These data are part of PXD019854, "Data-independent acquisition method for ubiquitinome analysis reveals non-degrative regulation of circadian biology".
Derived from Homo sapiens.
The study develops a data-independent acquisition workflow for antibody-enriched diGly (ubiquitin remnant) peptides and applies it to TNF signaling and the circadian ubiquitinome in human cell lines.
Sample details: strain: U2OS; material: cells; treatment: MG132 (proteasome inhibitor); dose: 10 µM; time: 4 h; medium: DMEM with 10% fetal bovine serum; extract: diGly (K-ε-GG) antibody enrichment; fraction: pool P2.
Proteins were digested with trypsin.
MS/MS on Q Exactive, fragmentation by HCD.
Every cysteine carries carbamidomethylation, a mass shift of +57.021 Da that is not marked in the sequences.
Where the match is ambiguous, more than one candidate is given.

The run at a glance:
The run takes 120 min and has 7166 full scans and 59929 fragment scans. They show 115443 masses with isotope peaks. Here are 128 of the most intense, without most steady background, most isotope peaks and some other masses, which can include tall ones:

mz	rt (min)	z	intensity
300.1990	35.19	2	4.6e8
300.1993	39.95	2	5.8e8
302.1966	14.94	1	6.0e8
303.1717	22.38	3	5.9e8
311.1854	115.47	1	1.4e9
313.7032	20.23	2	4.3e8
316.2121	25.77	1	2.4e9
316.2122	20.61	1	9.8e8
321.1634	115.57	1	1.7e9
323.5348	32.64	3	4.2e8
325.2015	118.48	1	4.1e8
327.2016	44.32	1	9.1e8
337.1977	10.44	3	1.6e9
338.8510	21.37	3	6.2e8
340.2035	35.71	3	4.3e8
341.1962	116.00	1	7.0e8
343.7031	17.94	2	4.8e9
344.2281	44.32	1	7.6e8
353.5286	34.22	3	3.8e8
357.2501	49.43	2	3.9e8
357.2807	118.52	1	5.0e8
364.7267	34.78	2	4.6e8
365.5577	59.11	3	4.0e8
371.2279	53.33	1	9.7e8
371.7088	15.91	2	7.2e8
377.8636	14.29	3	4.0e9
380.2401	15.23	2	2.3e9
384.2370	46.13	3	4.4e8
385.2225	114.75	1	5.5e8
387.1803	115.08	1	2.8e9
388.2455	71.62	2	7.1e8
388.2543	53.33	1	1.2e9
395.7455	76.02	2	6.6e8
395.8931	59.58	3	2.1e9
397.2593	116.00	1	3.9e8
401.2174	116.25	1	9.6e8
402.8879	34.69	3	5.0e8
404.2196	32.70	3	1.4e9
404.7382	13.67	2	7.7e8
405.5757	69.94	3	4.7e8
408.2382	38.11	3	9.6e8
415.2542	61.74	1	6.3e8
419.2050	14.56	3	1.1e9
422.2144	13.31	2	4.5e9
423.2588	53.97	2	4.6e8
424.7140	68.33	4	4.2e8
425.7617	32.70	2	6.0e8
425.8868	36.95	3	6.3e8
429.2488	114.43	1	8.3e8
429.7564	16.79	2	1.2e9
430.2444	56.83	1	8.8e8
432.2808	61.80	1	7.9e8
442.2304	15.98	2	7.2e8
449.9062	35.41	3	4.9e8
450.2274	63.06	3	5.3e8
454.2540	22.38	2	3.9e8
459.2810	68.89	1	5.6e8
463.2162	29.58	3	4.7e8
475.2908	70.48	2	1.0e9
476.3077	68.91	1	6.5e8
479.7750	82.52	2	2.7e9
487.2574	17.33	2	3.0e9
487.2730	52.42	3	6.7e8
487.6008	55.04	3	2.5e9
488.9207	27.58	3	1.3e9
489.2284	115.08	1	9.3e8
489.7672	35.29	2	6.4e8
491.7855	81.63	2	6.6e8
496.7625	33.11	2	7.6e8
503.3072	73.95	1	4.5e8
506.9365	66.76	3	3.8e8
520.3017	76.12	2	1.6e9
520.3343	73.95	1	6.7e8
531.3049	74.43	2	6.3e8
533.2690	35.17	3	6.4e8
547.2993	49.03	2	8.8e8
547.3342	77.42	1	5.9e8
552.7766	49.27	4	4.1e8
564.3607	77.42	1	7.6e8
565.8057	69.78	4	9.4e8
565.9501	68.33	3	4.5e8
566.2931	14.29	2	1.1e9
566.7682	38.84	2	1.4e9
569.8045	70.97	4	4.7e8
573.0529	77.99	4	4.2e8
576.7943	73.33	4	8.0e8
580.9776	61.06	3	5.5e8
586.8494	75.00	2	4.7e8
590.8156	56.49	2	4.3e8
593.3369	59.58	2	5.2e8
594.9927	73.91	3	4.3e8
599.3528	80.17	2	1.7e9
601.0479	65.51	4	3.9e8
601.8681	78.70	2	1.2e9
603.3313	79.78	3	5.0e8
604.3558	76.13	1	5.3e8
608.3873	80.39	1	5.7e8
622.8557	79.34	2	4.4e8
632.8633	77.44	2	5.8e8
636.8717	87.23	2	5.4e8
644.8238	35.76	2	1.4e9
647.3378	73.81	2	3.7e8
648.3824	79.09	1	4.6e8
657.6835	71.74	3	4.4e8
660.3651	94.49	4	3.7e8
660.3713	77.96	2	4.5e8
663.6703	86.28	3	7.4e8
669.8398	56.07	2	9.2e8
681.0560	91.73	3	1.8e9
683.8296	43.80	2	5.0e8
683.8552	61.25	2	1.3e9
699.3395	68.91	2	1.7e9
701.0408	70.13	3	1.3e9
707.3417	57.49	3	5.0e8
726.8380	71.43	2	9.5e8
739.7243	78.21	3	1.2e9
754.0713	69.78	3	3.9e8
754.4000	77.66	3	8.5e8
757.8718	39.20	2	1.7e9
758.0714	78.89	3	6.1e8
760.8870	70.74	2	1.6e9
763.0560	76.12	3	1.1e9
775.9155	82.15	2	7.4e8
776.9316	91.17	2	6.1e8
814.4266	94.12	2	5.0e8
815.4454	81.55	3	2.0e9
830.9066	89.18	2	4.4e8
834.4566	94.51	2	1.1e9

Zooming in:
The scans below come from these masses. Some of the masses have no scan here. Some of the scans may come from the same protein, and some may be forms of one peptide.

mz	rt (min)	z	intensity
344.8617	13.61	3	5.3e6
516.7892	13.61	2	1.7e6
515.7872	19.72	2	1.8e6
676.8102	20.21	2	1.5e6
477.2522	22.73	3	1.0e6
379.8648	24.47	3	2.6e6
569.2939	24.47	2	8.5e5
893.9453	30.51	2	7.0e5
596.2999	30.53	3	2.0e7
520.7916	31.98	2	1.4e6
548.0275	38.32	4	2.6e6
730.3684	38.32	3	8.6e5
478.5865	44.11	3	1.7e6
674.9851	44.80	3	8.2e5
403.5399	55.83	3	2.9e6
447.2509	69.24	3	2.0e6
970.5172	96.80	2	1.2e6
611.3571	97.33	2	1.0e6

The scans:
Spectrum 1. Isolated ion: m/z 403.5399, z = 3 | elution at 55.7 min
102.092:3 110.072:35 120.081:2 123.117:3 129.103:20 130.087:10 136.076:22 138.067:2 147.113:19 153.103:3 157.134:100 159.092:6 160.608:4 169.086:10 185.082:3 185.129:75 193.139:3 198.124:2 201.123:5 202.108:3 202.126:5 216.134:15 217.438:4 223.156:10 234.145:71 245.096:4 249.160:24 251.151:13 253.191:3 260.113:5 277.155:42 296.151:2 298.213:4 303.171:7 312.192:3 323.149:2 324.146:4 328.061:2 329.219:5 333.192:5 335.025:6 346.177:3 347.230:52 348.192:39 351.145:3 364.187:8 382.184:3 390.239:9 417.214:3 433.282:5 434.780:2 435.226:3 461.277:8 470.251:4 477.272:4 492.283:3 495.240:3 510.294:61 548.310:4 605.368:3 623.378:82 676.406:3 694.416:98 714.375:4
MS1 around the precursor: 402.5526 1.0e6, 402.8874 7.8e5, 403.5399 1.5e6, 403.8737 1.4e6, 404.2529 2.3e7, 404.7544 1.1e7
Annotated peaks: 147.113 y(1) | 333.192 y(2) | 470.251 y(3) | 714.375 y(5) | 251.151 b(2) | 495.240 b(4) | 129.103 y(1)-18 | 130.087 y(1)-17 | 223.156 a(2) | 110.072 immonium H | 120.081 immonium F | 159.092 immonium W
Call: HLPM(ox)PFHWK, probability 0.90
Source protein: Signal transducer and activator of transcription 6 (STAT6, P42226)

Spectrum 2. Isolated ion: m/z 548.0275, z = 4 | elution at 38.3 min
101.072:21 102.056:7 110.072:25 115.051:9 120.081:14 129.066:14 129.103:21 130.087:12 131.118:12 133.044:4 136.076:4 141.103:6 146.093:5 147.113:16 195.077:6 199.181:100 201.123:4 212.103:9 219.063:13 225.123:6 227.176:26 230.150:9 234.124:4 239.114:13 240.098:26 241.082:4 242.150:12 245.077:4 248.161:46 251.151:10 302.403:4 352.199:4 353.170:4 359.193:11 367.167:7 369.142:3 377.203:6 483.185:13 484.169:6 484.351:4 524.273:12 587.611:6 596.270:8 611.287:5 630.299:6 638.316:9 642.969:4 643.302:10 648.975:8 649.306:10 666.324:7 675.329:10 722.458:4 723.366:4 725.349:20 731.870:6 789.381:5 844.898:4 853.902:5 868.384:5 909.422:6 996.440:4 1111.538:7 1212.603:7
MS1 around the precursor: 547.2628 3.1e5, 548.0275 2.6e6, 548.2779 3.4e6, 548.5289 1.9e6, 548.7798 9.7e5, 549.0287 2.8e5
Annotated peaks: 147.113 y(1) | 248.161 y(2) | 377.203 y(3) | 524.273 y(4) | 638.316 y(5) | 725.349 y(6) | 1111.538 y(9) | 675.329 y(11)^2+ | 731.870 y(12)^2+ | 789.381 y(13)^2+ | 853.902 y(14)^2+ | 227.176 b(2) | 129.103 y(1)-18 | 130.087 y(1)-17 | 230.150 y(2)-18 | 359.193 y(3)-18 | 666.324 y(11)-18^2+ | 844.898 y(14)-18^2+ | 909.422 y(15)-17^2+ | 199.181 a(2) | 239.114 internal HT | 242.150 internal LQ | 245.077 internal ED | 251.151 internal IH | 352.199 internal IHT | 101.072 immonium Q | 102.056 immonium E | 110.072 immonium H | 120.081 immonium F
Call: LLQQEDIHTSGK(gg)SNFETK, probability 0.99
Source protein: Zinc finger protein 776 (ZNF776, Q68DI1)

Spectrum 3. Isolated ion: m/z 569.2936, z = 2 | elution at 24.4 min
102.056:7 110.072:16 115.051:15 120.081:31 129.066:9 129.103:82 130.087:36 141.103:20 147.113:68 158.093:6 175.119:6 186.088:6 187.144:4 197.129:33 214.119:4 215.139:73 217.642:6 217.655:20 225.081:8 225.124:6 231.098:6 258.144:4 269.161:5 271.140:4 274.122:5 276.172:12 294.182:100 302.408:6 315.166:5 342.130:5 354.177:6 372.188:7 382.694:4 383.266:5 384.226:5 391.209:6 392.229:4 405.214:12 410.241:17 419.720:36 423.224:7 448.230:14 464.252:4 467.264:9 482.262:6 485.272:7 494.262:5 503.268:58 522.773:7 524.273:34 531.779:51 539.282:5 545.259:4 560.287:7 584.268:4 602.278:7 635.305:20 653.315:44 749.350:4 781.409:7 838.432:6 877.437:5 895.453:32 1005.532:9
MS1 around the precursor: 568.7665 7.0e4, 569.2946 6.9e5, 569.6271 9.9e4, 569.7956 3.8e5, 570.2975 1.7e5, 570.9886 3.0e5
Annotated peaks: 147.113 y(1) | 294.182 y(2) | 423.224 y(3) | 524.273 y(4) | 653.315 y(5) | 895.453 y(6) | 448.230 y(6)^2+ | 485.272 b(3) | 129.103 y(1)-18 | 130.087 y(1)-17 | 276.172 y(2)-18 | 405.214 y(3)-18 | 635.305 y(5)-18 | 877.437 y(6)-18 | 225.124 b(2)-18 | 467.264 b(3)-18 | 102.056 a(1) | 215.139 a(2) | 560.287 prec-18^2+ | 231.098 internal ET | 354.177 internal K(gg)E-18 | 372.188 internal K(gg)E | 602.278 internal K(gg)ETE | 120.081 immonium F
Call: EIK(gg)ETEFK, probability 0.99
Source protein: Jouberin (AHI1, Q8N157)

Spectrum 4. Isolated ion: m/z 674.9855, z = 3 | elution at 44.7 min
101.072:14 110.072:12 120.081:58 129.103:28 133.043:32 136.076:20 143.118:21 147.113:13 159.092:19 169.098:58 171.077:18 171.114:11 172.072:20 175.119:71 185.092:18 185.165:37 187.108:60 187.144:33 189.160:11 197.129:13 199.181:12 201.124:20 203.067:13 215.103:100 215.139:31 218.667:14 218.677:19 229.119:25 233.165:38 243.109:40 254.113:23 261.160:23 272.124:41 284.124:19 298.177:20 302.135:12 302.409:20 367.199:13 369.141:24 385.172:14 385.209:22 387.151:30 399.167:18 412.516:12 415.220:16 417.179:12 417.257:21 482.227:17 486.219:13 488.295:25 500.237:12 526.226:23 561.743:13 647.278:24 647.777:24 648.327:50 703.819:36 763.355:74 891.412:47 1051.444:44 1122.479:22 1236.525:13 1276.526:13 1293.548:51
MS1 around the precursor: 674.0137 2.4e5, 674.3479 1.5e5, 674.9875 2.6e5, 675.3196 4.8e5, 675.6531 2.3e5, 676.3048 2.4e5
Annotated peaks: 175.119 y(1) | 417.257 y(2) | 488.295 y(3) | 648.327 y(4) | 763.355 y(5) | 891.412 y(6) | 1051.444 y(7) | 526.226 y(7)^2+ | 1122.479 y(8) | 561.743 y(8)^2+ | 1236.525 y(9) | 1293.548 y(10) | 647.278 y(10)^2+ | 703.819 y(11)^2+ | 215.103 b(2) | 302.135 b(3) | 1276.526 y(10)-17 | 284.124 b(3)-18 | 385.172 b(4)-18 | 486.219 b(5)-18 | 187.108 a(2) | 143.118 internal LG-28 | 171.114 internal LG | 172.072 internal GN | 187.144 internal TL-28 | 197.129 internal TL-18 | 203.067 internal DS | 215.139 internal TL | 243.109 internal GNA | 101.072 immonium Q | 133.043 immonium C(cam) | 647.777 y(10)^2+ M+1
Call: VDSTTLLGNACQDCAK(gg)R, probability 0.99
Source protein: Protein FAM118A (FAM118A, Q9NWS6)

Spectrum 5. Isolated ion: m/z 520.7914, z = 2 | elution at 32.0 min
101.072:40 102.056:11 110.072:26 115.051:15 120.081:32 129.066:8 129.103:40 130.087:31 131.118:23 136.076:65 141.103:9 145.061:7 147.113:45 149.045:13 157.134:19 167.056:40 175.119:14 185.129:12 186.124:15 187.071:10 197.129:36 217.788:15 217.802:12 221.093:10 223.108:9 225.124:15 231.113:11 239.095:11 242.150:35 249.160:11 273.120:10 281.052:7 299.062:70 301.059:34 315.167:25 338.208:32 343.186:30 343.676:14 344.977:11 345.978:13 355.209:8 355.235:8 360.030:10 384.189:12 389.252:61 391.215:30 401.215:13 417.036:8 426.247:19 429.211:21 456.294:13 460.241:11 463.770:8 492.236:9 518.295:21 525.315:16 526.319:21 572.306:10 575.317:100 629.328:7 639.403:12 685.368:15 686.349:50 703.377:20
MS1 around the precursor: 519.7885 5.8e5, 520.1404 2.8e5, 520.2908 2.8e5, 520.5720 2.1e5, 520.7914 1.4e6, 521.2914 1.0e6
Annotated peaks: 147.113 y(1) | 389.252 y(2) | 518.295 y(3) | 575.317 y(4) | 703.377 y(5) | 225.124 b(2) | 338.208 b(3) | 129.103 y(1)-18 | 130.087 y(1)-17 | 685.368 y(5)-18 | 686.349 y(5)-17 | 343.186 y(5)-18^2+ | 343.676 y(5)-17^2+ | 197.129 a(2) | 355.235 internal ILQ | 429.211 internal GEK(gg) | 101.072 immonium Q | 102.056 immonium E
Call: (pyro)-QILQGEK(gg)K, probability 0.99
Source protein: Signal transducer and activator of transcription 6 (STAT6, P42226)

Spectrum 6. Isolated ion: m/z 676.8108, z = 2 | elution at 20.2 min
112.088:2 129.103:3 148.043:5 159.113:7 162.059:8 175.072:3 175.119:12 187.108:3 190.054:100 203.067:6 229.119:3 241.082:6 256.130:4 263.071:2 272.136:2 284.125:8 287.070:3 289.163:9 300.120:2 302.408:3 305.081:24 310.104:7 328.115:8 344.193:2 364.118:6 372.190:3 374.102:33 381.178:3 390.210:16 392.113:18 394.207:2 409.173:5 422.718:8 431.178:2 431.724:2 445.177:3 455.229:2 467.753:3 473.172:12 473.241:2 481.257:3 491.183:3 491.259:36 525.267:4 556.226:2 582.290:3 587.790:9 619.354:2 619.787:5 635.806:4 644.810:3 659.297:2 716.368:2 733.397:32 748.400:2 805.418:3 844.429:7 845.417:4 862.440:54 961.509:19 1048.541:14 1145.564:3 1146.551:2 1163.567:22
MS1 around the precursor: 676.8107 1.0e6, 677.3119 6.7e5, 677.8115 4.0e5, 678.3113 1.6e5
Annotated peaks: 175.119 y(1) | 289.163 y(2) | 390.210 y(3) | 491.259 y(4) | 733.397 y(5) | 862.440 y(6) | 431.724 y(6)^2+ | 961.509 y(7) | 481.257 y(7)^2+ | 1048.541 y(8) | 1163.567 y(9) | 582.290 y(9)^2+ | 190.054 b(1) | 305.081 b(2) | 392.113 b(3) | 491.183 b(4) | 272.136 y(2)-17 | 716.368 y(5)-17 | 844.429 y(6)-18 | 845.417 y(6)-17 | 422.718 y(6)-18^2+ | 1145.564 y(9)-18 | 1146.551 y(9)-17 | 241.082 b(2)-64 | 287.070 b(2)-18 | 328.115 b(3)-64 | 374.102 b(3)-18 | 473.172 b(4)-18 | 556.226 b(5)-64 | 162.059 a(1) | 364.118 a(3) | 644.810 prec-64^2+ | 159.113 internal SV-28 | 175.072 internal DS-28 | 187.108 internal SV | 203.067 internal DS | 229.119 internal VE | 344.193 internal K(gg)T | 372.190 internal EK(gg) | 431.178 internal DSVE | 112.088 immonium R-17
Call: (ac)-M(ox)DSVEK(gg)TTNR, probability 0.99
Source protein: Protein FAM118A (FAM118A, Q9NWS6)

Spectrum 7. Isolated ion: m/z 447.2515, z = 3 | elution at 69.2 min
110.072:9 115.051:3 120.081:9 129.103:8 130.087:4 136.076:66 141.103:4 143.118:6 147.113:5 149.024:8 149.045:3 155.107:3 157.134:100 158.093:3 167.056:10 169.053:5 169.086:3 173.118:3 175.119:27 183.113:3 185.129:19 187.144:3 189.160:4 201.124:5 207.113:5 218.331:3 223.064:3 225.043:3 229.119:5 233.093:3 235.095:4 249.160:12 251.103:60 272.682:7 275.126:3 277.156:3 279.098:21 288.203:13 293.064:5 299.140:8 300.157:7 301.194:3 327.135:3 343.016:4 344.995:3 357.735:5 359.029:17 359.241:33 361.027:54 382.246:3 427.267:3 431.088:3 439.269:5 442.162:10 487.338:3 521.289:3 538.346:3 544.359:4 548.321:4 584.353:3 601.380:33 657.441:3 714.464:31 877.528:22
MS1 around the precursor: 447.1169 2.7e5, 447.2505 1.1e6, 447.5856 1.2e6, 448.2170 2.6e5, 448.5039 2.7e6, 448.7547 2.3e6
Annotated peaks: 175.119 y(1) | 288.203 y(2) | 359.241 y(3) | 601.380 y(4) | 301.194 y(4)^2+ | 714.464 y(5) | 357.735 y(5)^2+ | 877.528 y(6) | 439.269 y(6)^2+ | 185.129 b(2) | 300.157 b(3) | 158.093 y(1)-17 | 584.353 y(4)-17 | 157.134 a(2) | 201.124 internal ID-28 | 229.119 internal ID | 249.160 internal YL-28 | 251.103 internal DY-28 | 277.156 internal YL | 279.098 internal DY | 299.140 internal YY-28 | 327.135 internal YY | 427.267 internal LK(gg)A | 442.162 internal DYY | 136.076 immonium Y
Call: AIDYYLK(gg)ALR, probability 0.99
Source protein: Erythroid differentiation-related factor 1 (EDRF1, Q3B7T1)

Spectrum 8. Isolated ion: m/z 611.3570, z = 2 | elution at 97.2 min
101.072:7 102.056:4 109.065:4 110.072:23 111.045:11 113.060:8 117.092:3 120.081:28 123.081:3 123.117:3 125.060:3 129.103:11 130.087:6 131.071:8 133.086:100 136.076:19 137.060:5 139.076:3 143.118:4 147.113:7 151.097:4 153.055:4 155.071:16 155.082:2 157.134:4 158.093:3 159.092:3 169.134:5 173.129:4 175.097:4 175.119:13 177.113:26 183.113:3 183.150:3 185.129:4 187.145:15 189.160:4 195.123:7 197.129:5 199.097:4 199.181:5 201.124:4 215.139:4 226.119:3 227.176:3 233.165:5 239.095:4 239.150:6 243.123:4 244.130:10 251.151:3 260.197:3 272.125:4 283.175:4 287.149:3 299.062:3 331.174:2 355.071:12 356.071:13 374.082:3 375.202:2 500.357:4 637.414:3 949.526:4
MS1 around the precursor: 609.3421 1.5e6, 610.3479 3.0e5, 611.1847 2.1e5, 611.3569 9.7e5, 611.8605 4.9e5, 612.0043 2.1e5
Annotated peaks: no assignments
Call: unidentified

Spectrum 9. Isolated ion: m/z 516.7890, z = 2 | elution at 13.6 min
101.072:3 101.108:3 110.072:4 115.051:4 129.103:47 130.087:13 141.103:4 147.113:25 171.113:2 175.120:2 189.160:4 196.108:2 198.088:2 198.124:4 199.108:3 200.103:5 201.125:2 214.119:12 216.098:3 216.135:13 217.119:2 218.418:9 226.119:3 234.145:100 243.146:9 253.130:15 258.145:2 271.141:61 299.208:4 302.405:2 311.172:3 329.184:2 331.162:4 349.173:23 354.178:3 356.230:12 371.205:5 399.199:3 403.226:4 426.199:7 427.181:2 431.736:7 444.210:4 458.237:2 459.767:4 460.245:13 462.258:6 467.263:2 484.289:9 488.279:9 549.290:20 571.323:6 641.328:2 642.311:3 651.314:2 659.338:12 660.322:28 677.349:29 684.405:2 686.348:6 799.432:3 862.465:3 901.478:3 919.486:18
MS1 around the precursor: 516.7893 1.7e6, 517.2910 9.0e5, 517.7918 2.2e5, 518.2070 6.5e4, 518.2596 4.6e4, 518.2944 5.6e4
Annotated peaks: 147.113 y(1) | 234.145 y(2) | 349.173 y(3) | 462.258 y(4) | 549.290 y(5) | 677.349 y(6) | 919.486 y(7) | 460.245 y(7)^2+ | 356.230 b(2) | 484.289 b(3) | 571.323 b(4) | 684.405 b(5) | 799.432 b(6) | 129.103 y(1)-18 | 130.087 y(1)-17 | 216.135 y(2)-18 | 217.119 y(2)-17 | 331.162 y(3)-18 | 659.338 y(6)-18 | 660.322 y(6)-17 | 901.478 y(7)-18 | 467.263 b(3)-17 | 198.088 internal QS-18 | 201.125 internal SI | 216.098 internal QS | 311.172 internal QSI-18 | 329.184 internal QSI | 371.205 internal K(gg)Q | 444.210 internal QSID | 458.237 internal K(gg)QS | 101.072 immonium Q | 101.108 immonium K
Call: IK(gg)QSIDSK, probability 0.99
Source protein: Protein BANP (BANP, Q8N9N5)

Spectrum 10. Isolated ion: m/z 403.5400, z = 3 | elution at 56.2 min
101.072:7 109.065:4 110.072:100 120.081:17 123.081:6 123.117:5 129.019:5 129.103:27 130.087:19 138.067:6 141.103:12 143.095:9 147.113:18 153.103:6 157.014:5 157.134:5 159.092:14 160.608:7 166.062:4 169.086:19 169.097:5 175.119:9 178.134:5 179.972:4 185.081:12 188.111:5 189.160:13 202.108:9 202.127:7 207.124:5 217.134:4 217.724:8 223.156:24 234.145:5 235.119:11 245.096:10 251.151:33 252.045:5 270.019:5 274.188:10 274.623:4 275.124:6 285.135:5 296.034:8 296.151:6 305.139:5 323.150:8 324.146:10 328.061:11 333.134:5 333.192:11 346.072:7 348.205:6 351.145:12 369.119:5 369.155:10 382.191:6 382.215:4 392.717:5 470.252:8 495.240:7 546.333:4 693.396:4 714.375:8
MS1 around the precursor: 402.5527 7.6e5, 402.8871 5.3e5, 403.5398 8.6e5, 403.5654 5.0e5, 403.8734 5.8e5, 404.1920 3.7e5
The same precursor as scan 1. Recurring here: that scan's b(2), b(4), y(1), y(2), y(3) and y(5).
Annotated peaks: 147.113 y(1) | 333.192 y(2) | 470.252 y(3) | 714.375 y(5) | 251.151 b(2) | 348.205 b(3) | 495.240 b(4) | 129.103 y(1)-18 | 130.087 y(1)-17 | 223.156 a(2) | 245.096 internal PM(ox) | 285.135 internal FH | 296.151 internal HW-28 | 324.146 internal HW | 382.191 internal PFH | 110.072 immonium H | 120.081 immonium F | 159.092 immonium W
Call: HLPM(ox)PFHWK, probability 0.99
Source protein: Signal transducer and activator of transcription 6 (STAT6, P42226)

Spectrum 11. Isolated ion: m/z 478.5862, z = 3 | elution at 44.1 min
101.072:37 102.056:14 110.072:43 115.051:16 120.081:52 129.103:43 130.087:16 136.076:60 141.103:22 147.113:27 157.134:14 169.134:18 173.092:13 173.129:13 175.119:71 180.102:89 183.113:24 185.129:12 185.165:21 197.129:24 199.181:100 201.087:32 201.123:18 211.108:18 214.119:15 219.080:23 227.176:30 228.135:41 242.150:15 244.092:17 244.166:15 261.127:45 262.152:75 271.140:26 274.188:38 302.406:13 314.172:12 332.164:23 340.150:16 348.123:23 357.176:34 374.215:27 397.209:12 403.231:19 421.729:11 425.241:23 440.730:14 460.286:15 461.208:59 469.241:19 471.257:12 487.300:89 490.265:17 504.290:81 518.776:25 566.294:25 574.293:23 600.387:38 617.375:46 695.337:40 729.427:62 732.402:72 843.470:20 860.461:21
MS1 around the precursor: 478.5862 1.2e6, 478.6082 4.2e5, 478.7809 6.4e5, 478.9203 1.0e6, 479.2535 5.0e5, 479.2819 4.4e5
Annotated peaks: 175.119 y(1) | 262.152 y(2) | 504.290 y(3) | 617.375 y(4) | 732.402 y(5) | 860.461 y(6) | 261.127 b(2) | 332.164 b(3) | 461.208 b(4) | 574.293 b(5) | 421.729 y(6)-18^2+ | 197.129 b(2)-64 | 397.209 b(4)-64 | 314.172 internal AEI | 348.123 internal M(ox)AE | 357.176 internal IQD | 471.257 internal DLK(gg) | 101.072 immonium Q | 102.056 immonium E
Call: LM(ox)AEIQDLK(gg)SR, probability 0.99
Source protein: THO complex subunit 5 (THOC5, Q13769)

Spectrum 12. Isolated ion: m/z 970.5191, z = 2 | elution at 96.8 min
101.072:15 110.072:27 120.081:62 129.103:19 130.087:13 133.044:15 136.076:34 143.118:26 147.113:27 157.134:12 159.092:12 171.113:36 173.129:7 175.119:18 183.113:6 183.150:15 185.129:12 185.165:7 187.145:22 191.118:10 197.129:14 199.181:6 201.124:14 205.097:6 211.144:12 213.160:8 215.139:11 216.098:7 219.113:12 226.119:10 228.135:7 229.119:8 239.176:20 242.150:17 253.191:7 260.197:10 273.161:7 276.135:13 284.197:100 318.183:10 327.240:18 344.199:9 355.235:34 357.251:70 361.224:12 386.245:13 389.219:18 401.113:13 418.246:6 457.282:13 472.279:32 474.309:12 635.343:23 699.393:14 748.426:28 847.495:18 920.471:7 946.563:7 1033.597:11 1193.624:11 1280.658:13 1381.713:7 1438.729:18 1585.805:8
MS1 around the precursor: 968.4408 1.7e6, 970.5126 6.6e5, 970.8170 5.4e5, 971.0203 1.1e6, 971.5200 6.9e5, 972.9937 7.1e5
Annotated peaks: 147.113 y(1) | 260.197 y(2) | 357.251 y(3) | 472.279 y(4) | 635.343 y(5) | 748.426 y(6) | 847.495 y(7) | 946.563 y(8) | 1033.597 y(9) | 1193.624 y(10) | 1280.658 y(11) | 1381.713 y(12) | 1438.729 y(13) | 1585.805 y(14) | 171.113 b(2) | 284.197 b(3) | 355.235 b(4) | 129.103 y(1)-18 | 130.087 y(1)-17 | 143.118 a(2) | 327.240 a(4) | 157.134 internal LA-28 | 183.150 internal PL-28 | 185.129 internal LA | 185.165 internal VL-28 | 191.118 internal AF-28 | 205.097 internal FG | 211.144 internal PL | 213.160 internal VL | 219.113 internal AF | 276.135 internal AFG | 389.219 internal LAFG | 120.081 immonium F | 133.044 immonium C(cam) | 136.076 immonium Y
Call: GLLAFGTSCSVVLYDPLK, probability 0.99
Source protein: Elongator complex protein 2 (ELP2, Q6IA86)

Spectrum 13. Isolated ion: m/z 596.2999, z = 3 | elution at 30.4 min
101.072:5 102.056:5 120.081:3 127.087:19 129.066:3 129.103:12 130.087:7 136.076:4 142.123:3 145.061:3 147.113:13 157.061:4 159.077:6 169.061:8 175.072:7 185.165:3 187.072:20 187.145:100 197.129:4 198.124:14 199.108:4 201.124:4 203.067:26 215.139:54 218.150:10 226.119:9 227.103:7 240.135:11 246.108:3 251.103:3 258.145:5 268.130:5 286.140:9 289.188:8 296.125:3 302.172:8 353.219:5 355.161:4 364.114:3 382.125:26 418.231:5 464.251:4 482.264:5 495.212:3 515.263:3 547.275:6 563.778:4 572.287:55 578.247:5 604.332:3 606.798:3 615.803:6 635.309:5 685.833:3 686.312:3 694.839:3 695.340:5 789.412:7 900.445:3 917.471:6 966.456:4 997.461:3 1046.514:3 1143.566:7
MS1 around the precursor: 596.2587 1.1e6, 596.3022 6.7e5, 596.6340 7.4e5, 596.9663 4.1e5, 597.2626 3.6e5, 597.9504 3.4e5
Annotated peaks: 147.113 y(1) | 218.150 y(2) | 289.188 y(3) | 418.231 y(4) | 547.275 y(5) | 789.412 y(6) | 917.471 y(7) | 1046.514 y(8) | 1143.566 y(9) | 572.287 y(9)^2+ | 615.803 y(10)^2+ | 694.839 y(12)^2+ | 187.072 b(2) | 286.140 b(3) | 129.103 y(1)-18 | 130.087 y(1)-17 | 201.124 y(2)-17 | 900.445 y(7)-17 | 563.778 y(9)-17^2+ | 606.798 y(10)-18^2+ | 635.309 y(11)-18^2+ | 685.833 y(12)-18^2+ | 169.061 b(2)-18 | 268.130 b(3)-18 | 482.264 b(5)-18 | 102.056 a(1) | 159.077 a(2) | 258.145 a(3) | 246.108 internal TGS | 355.161 internal PEQ | 101.072 immonium Q
Call: EGVLTGSPEQK(gg)EEAAK, probability 0.99
Source protein: Stalled ribosome sensor GCN1 (GCN1, Q92616)

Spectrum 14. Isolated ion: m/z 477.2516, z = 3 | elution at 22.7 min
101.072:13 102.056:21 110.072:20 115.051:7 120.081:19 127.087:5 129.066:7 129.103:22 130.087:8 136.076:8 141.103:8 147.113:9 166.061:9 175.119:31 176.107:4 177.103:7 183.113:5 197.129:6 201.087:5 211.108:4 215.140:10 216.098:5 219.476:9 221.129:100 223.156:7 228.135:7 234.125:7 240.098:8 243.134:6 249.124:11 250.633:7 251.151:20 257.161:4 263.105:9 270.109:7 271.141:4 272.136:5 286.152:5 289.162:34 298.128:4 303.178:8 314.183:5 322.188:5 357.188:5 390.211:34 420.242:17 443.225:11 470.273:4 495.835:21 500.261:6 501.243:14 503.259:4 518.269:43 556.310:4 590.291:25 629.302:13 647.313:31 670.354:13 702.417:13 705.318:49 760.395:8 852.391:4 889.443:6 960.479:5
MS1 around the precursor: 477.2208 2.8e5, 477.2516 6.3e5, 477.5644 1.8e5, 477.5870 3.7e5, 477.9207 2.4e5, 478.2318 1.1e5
Annotated peaks: 175.119 y(1) | 303.178 y(2) | 390.211 y(3) | 518.269 y(4) | 647.313 y(5) | 760.395 y(6) | 889.443 y(7) | 960.479 y(8) | 228.135 b(2) | 470.273 b(3) | 670.354 b(5) | 286.152 y(2)-17 | 500.261 y(4)-18 | 501.243 y(4)-17 | 250.633 y(4)-18^2+ | 629.302 y(5)-18 | 211.108 b(2)-17 | 443.225 internal K(gg)AE | 556.310 internal K(gg)AEI | 101.072 immonium Q | 102.056 immonium E
Call: LNK(gg)AEIEQSQR, probability 0.99
Source protein: Ras-related protein Rab-28 (RAB28, P51157)

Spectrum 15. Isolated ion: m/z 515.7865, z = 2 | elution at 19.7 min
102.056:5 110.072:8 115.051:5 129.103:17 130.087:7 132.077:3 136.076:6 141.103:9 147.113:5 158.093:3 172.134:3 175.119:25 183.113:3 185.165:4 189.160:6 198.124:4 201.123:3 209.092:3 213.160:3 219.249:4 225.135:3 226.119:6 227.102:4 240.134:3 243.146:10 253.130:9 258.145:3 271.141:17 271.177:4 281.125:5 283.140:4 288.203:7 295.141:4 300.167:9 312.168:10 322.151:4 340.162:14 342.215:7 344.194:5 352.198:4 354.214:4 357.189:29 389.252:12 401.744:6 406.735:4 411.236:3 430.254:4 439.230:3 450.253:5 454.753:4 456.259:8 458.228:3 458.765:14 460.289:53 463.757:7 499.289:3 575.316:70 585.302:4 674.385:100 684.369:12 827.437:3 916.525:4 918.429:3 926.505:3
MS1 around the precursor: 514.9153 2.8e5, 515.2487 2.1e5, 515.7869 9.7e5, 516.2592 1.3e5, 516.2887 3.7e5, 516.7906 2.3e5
Annotated peaks: 175.119 y(1) | 288.203 y(2) | 389.252 y(3) | 460.289 y(4) | 575.316 y(5) | 674.385 y(6) | 916.525 y(7) | 458.765 y(7)^2+ | 357.189 b(2) | 456.259 b(3) | 158.093 y(1)-17 | 271.177 y(2)-17 | 450.253 y(7)-17^2+ | 340.162 b(2)-17 | 439.230 b(3)-17 | 342.215 internal K(gg)V
Call: NK(gg)VDATLR, probability 0.99
Source protein: p53-induced death domain-containing protein 1 (PIDD1, Q9HB75)

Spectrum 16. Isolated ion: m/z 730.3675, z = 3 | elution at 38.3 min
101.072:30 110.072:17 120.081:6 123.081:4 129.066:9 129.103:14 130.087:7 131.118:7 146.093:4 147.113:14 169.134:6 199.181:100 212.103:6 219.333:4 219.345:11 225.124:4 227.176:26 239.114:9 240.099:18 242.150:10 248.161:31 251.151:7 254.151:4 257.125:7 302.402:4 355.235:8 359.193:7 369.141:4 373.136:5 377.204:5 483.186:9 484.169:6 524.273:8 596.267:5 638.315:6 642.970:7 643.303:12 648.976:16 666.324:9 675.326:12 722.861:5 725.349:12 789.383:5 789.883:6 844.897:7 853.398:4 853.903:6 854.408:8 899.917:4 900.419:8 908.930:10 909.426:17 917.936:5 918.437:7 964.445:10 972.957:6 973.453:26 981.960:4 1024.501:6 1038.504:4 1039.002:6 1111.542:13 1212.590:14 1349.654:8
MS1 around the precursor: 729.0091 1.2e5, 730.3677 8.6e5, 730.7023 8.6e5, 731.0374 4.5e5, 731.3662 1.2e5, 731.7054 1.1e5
The same neutral mass as scan 2, at another charge and at about the same time. Recurring here: that scan's y(3), y(4), y(5), y(6), y(9), y(11)^2+, y(13)^2+ and y(14)^2+.
Annotated peaks: 147.113 y(1) | 248.161 y(2) | 377.204 y(3) | 524.273 y(4) | 638.315 y(5) | 725.349 y(6) | 1024.501 y(8) | 1111.542 y(9) | 1212.590 y(10) | 1349.654 y(11) | 675.326 y(11)^2+ | 789.383 y(13)^2+ | 853.903 y(14)^2+ | 917.936 y(15)^2+ | 981.960 y(16)^2+ | 1038.504 y(17)^2+ | 227.176 b(2) | 355.235 b(3) | 129.103 y(1)-18 | 130.087 y(1)-17 | 359.193 y(3)-18 | 666.324 y(11)-18^2+ | 722.861 y(12)-18^2+ | 844.897 y(14)-18^2+ | 908.930 y(15)-18^2+ | 909.426 y(15)-17^2+ | 972.957 y(16)-18^2+ | 973.453 y(16)-17^2+ | 199.181 a(2) | 239.114 internal HT | 242.150 internal LQ | 251.151 internal IH | 257.125 internal QQ | 373.136 internal QED | 101.072 immonium Q | 110.072 immonium H | 120.081 immonium F | 789.883 y(13)^2+ M+1 | 854.408 y(14)^2+ M+1 | 918.437 y(15)^2+ M+1 | 1039.002 y(17)^2+ M+1
Call: LLQQEDIHTSGK(gg)SNFETK, probability 0.99
Source protein: Zinc finger protein 776 (ZNF776, Q68DI1)

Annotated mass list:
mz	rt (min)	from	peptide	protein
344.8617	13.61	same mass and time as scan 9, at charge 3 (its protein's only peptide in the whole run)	IK(gg)QSIDSK	BANP (rests on one peptide)
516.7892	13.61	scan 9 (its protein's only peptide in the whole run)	IK(gg)QSIDSK	BANP (rests on one peptide)
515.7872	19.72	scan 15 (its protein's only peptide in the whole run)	NK(gg)VDATLR	PIDD1 (rests on one peptide)
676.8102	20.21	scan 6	(ac)-M(ox)DSVEK(gg)TTNR	FAM118A
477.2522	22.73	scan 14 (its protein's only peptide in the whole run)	LNK(gg)AEIEQSQR	RAB28 (rests on one peptide)
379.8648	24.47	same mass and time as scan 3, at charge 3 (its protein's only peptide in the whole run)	EIK(gg)ETEFK	AHI1 (rests on one peptide)
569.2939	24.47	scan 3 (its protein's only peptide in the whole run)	EIK(gg)ETEFK	AHI1 (rests on one peptide)
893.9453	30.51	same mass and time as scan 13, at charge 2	EGVLTGSPEQK(gg)EEAAK	GCN1
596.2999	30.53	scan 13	EGVLTGSPEQK(gg)EEAAK	GCN1
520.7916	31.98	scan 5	(pyro)-QILQGEK(gg)K	STAT6
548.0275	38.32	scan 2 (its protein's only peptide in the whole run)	LLQQEDIHTSGK(gg)SNFETK	ZNF776 (rests on one peptide)
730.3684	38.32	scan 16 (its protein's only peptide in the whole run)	LLQQEDIHTSGK(gg)SNFETK	ZNF776 (rests on one peptide)
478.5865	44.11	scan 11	LM(ox)AEIQDLK(gg)SR	THOC5
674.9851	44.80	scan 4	VDSTTLLGNACQDCAK(gg)R	FAM118A
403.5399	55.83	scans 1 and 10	HLPM(ox)PFHWK	STAT6
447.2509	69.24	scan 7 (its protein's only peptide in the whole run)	AIDYYLK(gg)ALR	EDRF1 (rests on one peptide)
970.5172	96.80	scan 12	GLLAFGTSCSVVLYDPLK	ELP2
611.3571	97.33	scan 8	not assigned	-

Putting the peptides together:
- Scans 1, 5 and 10: 2 peptides of Signal transducer and activator of transcription 6 (STAT6, P42226). These scans cover residues 101-108 and 116-124 of its 847 residues.
- Scans 4 and 6: 2 peptides of Protein FAM118A (FAM118A, Q9NWS6). These scans cover residues 1-10 and 317-333 of its 357 residues.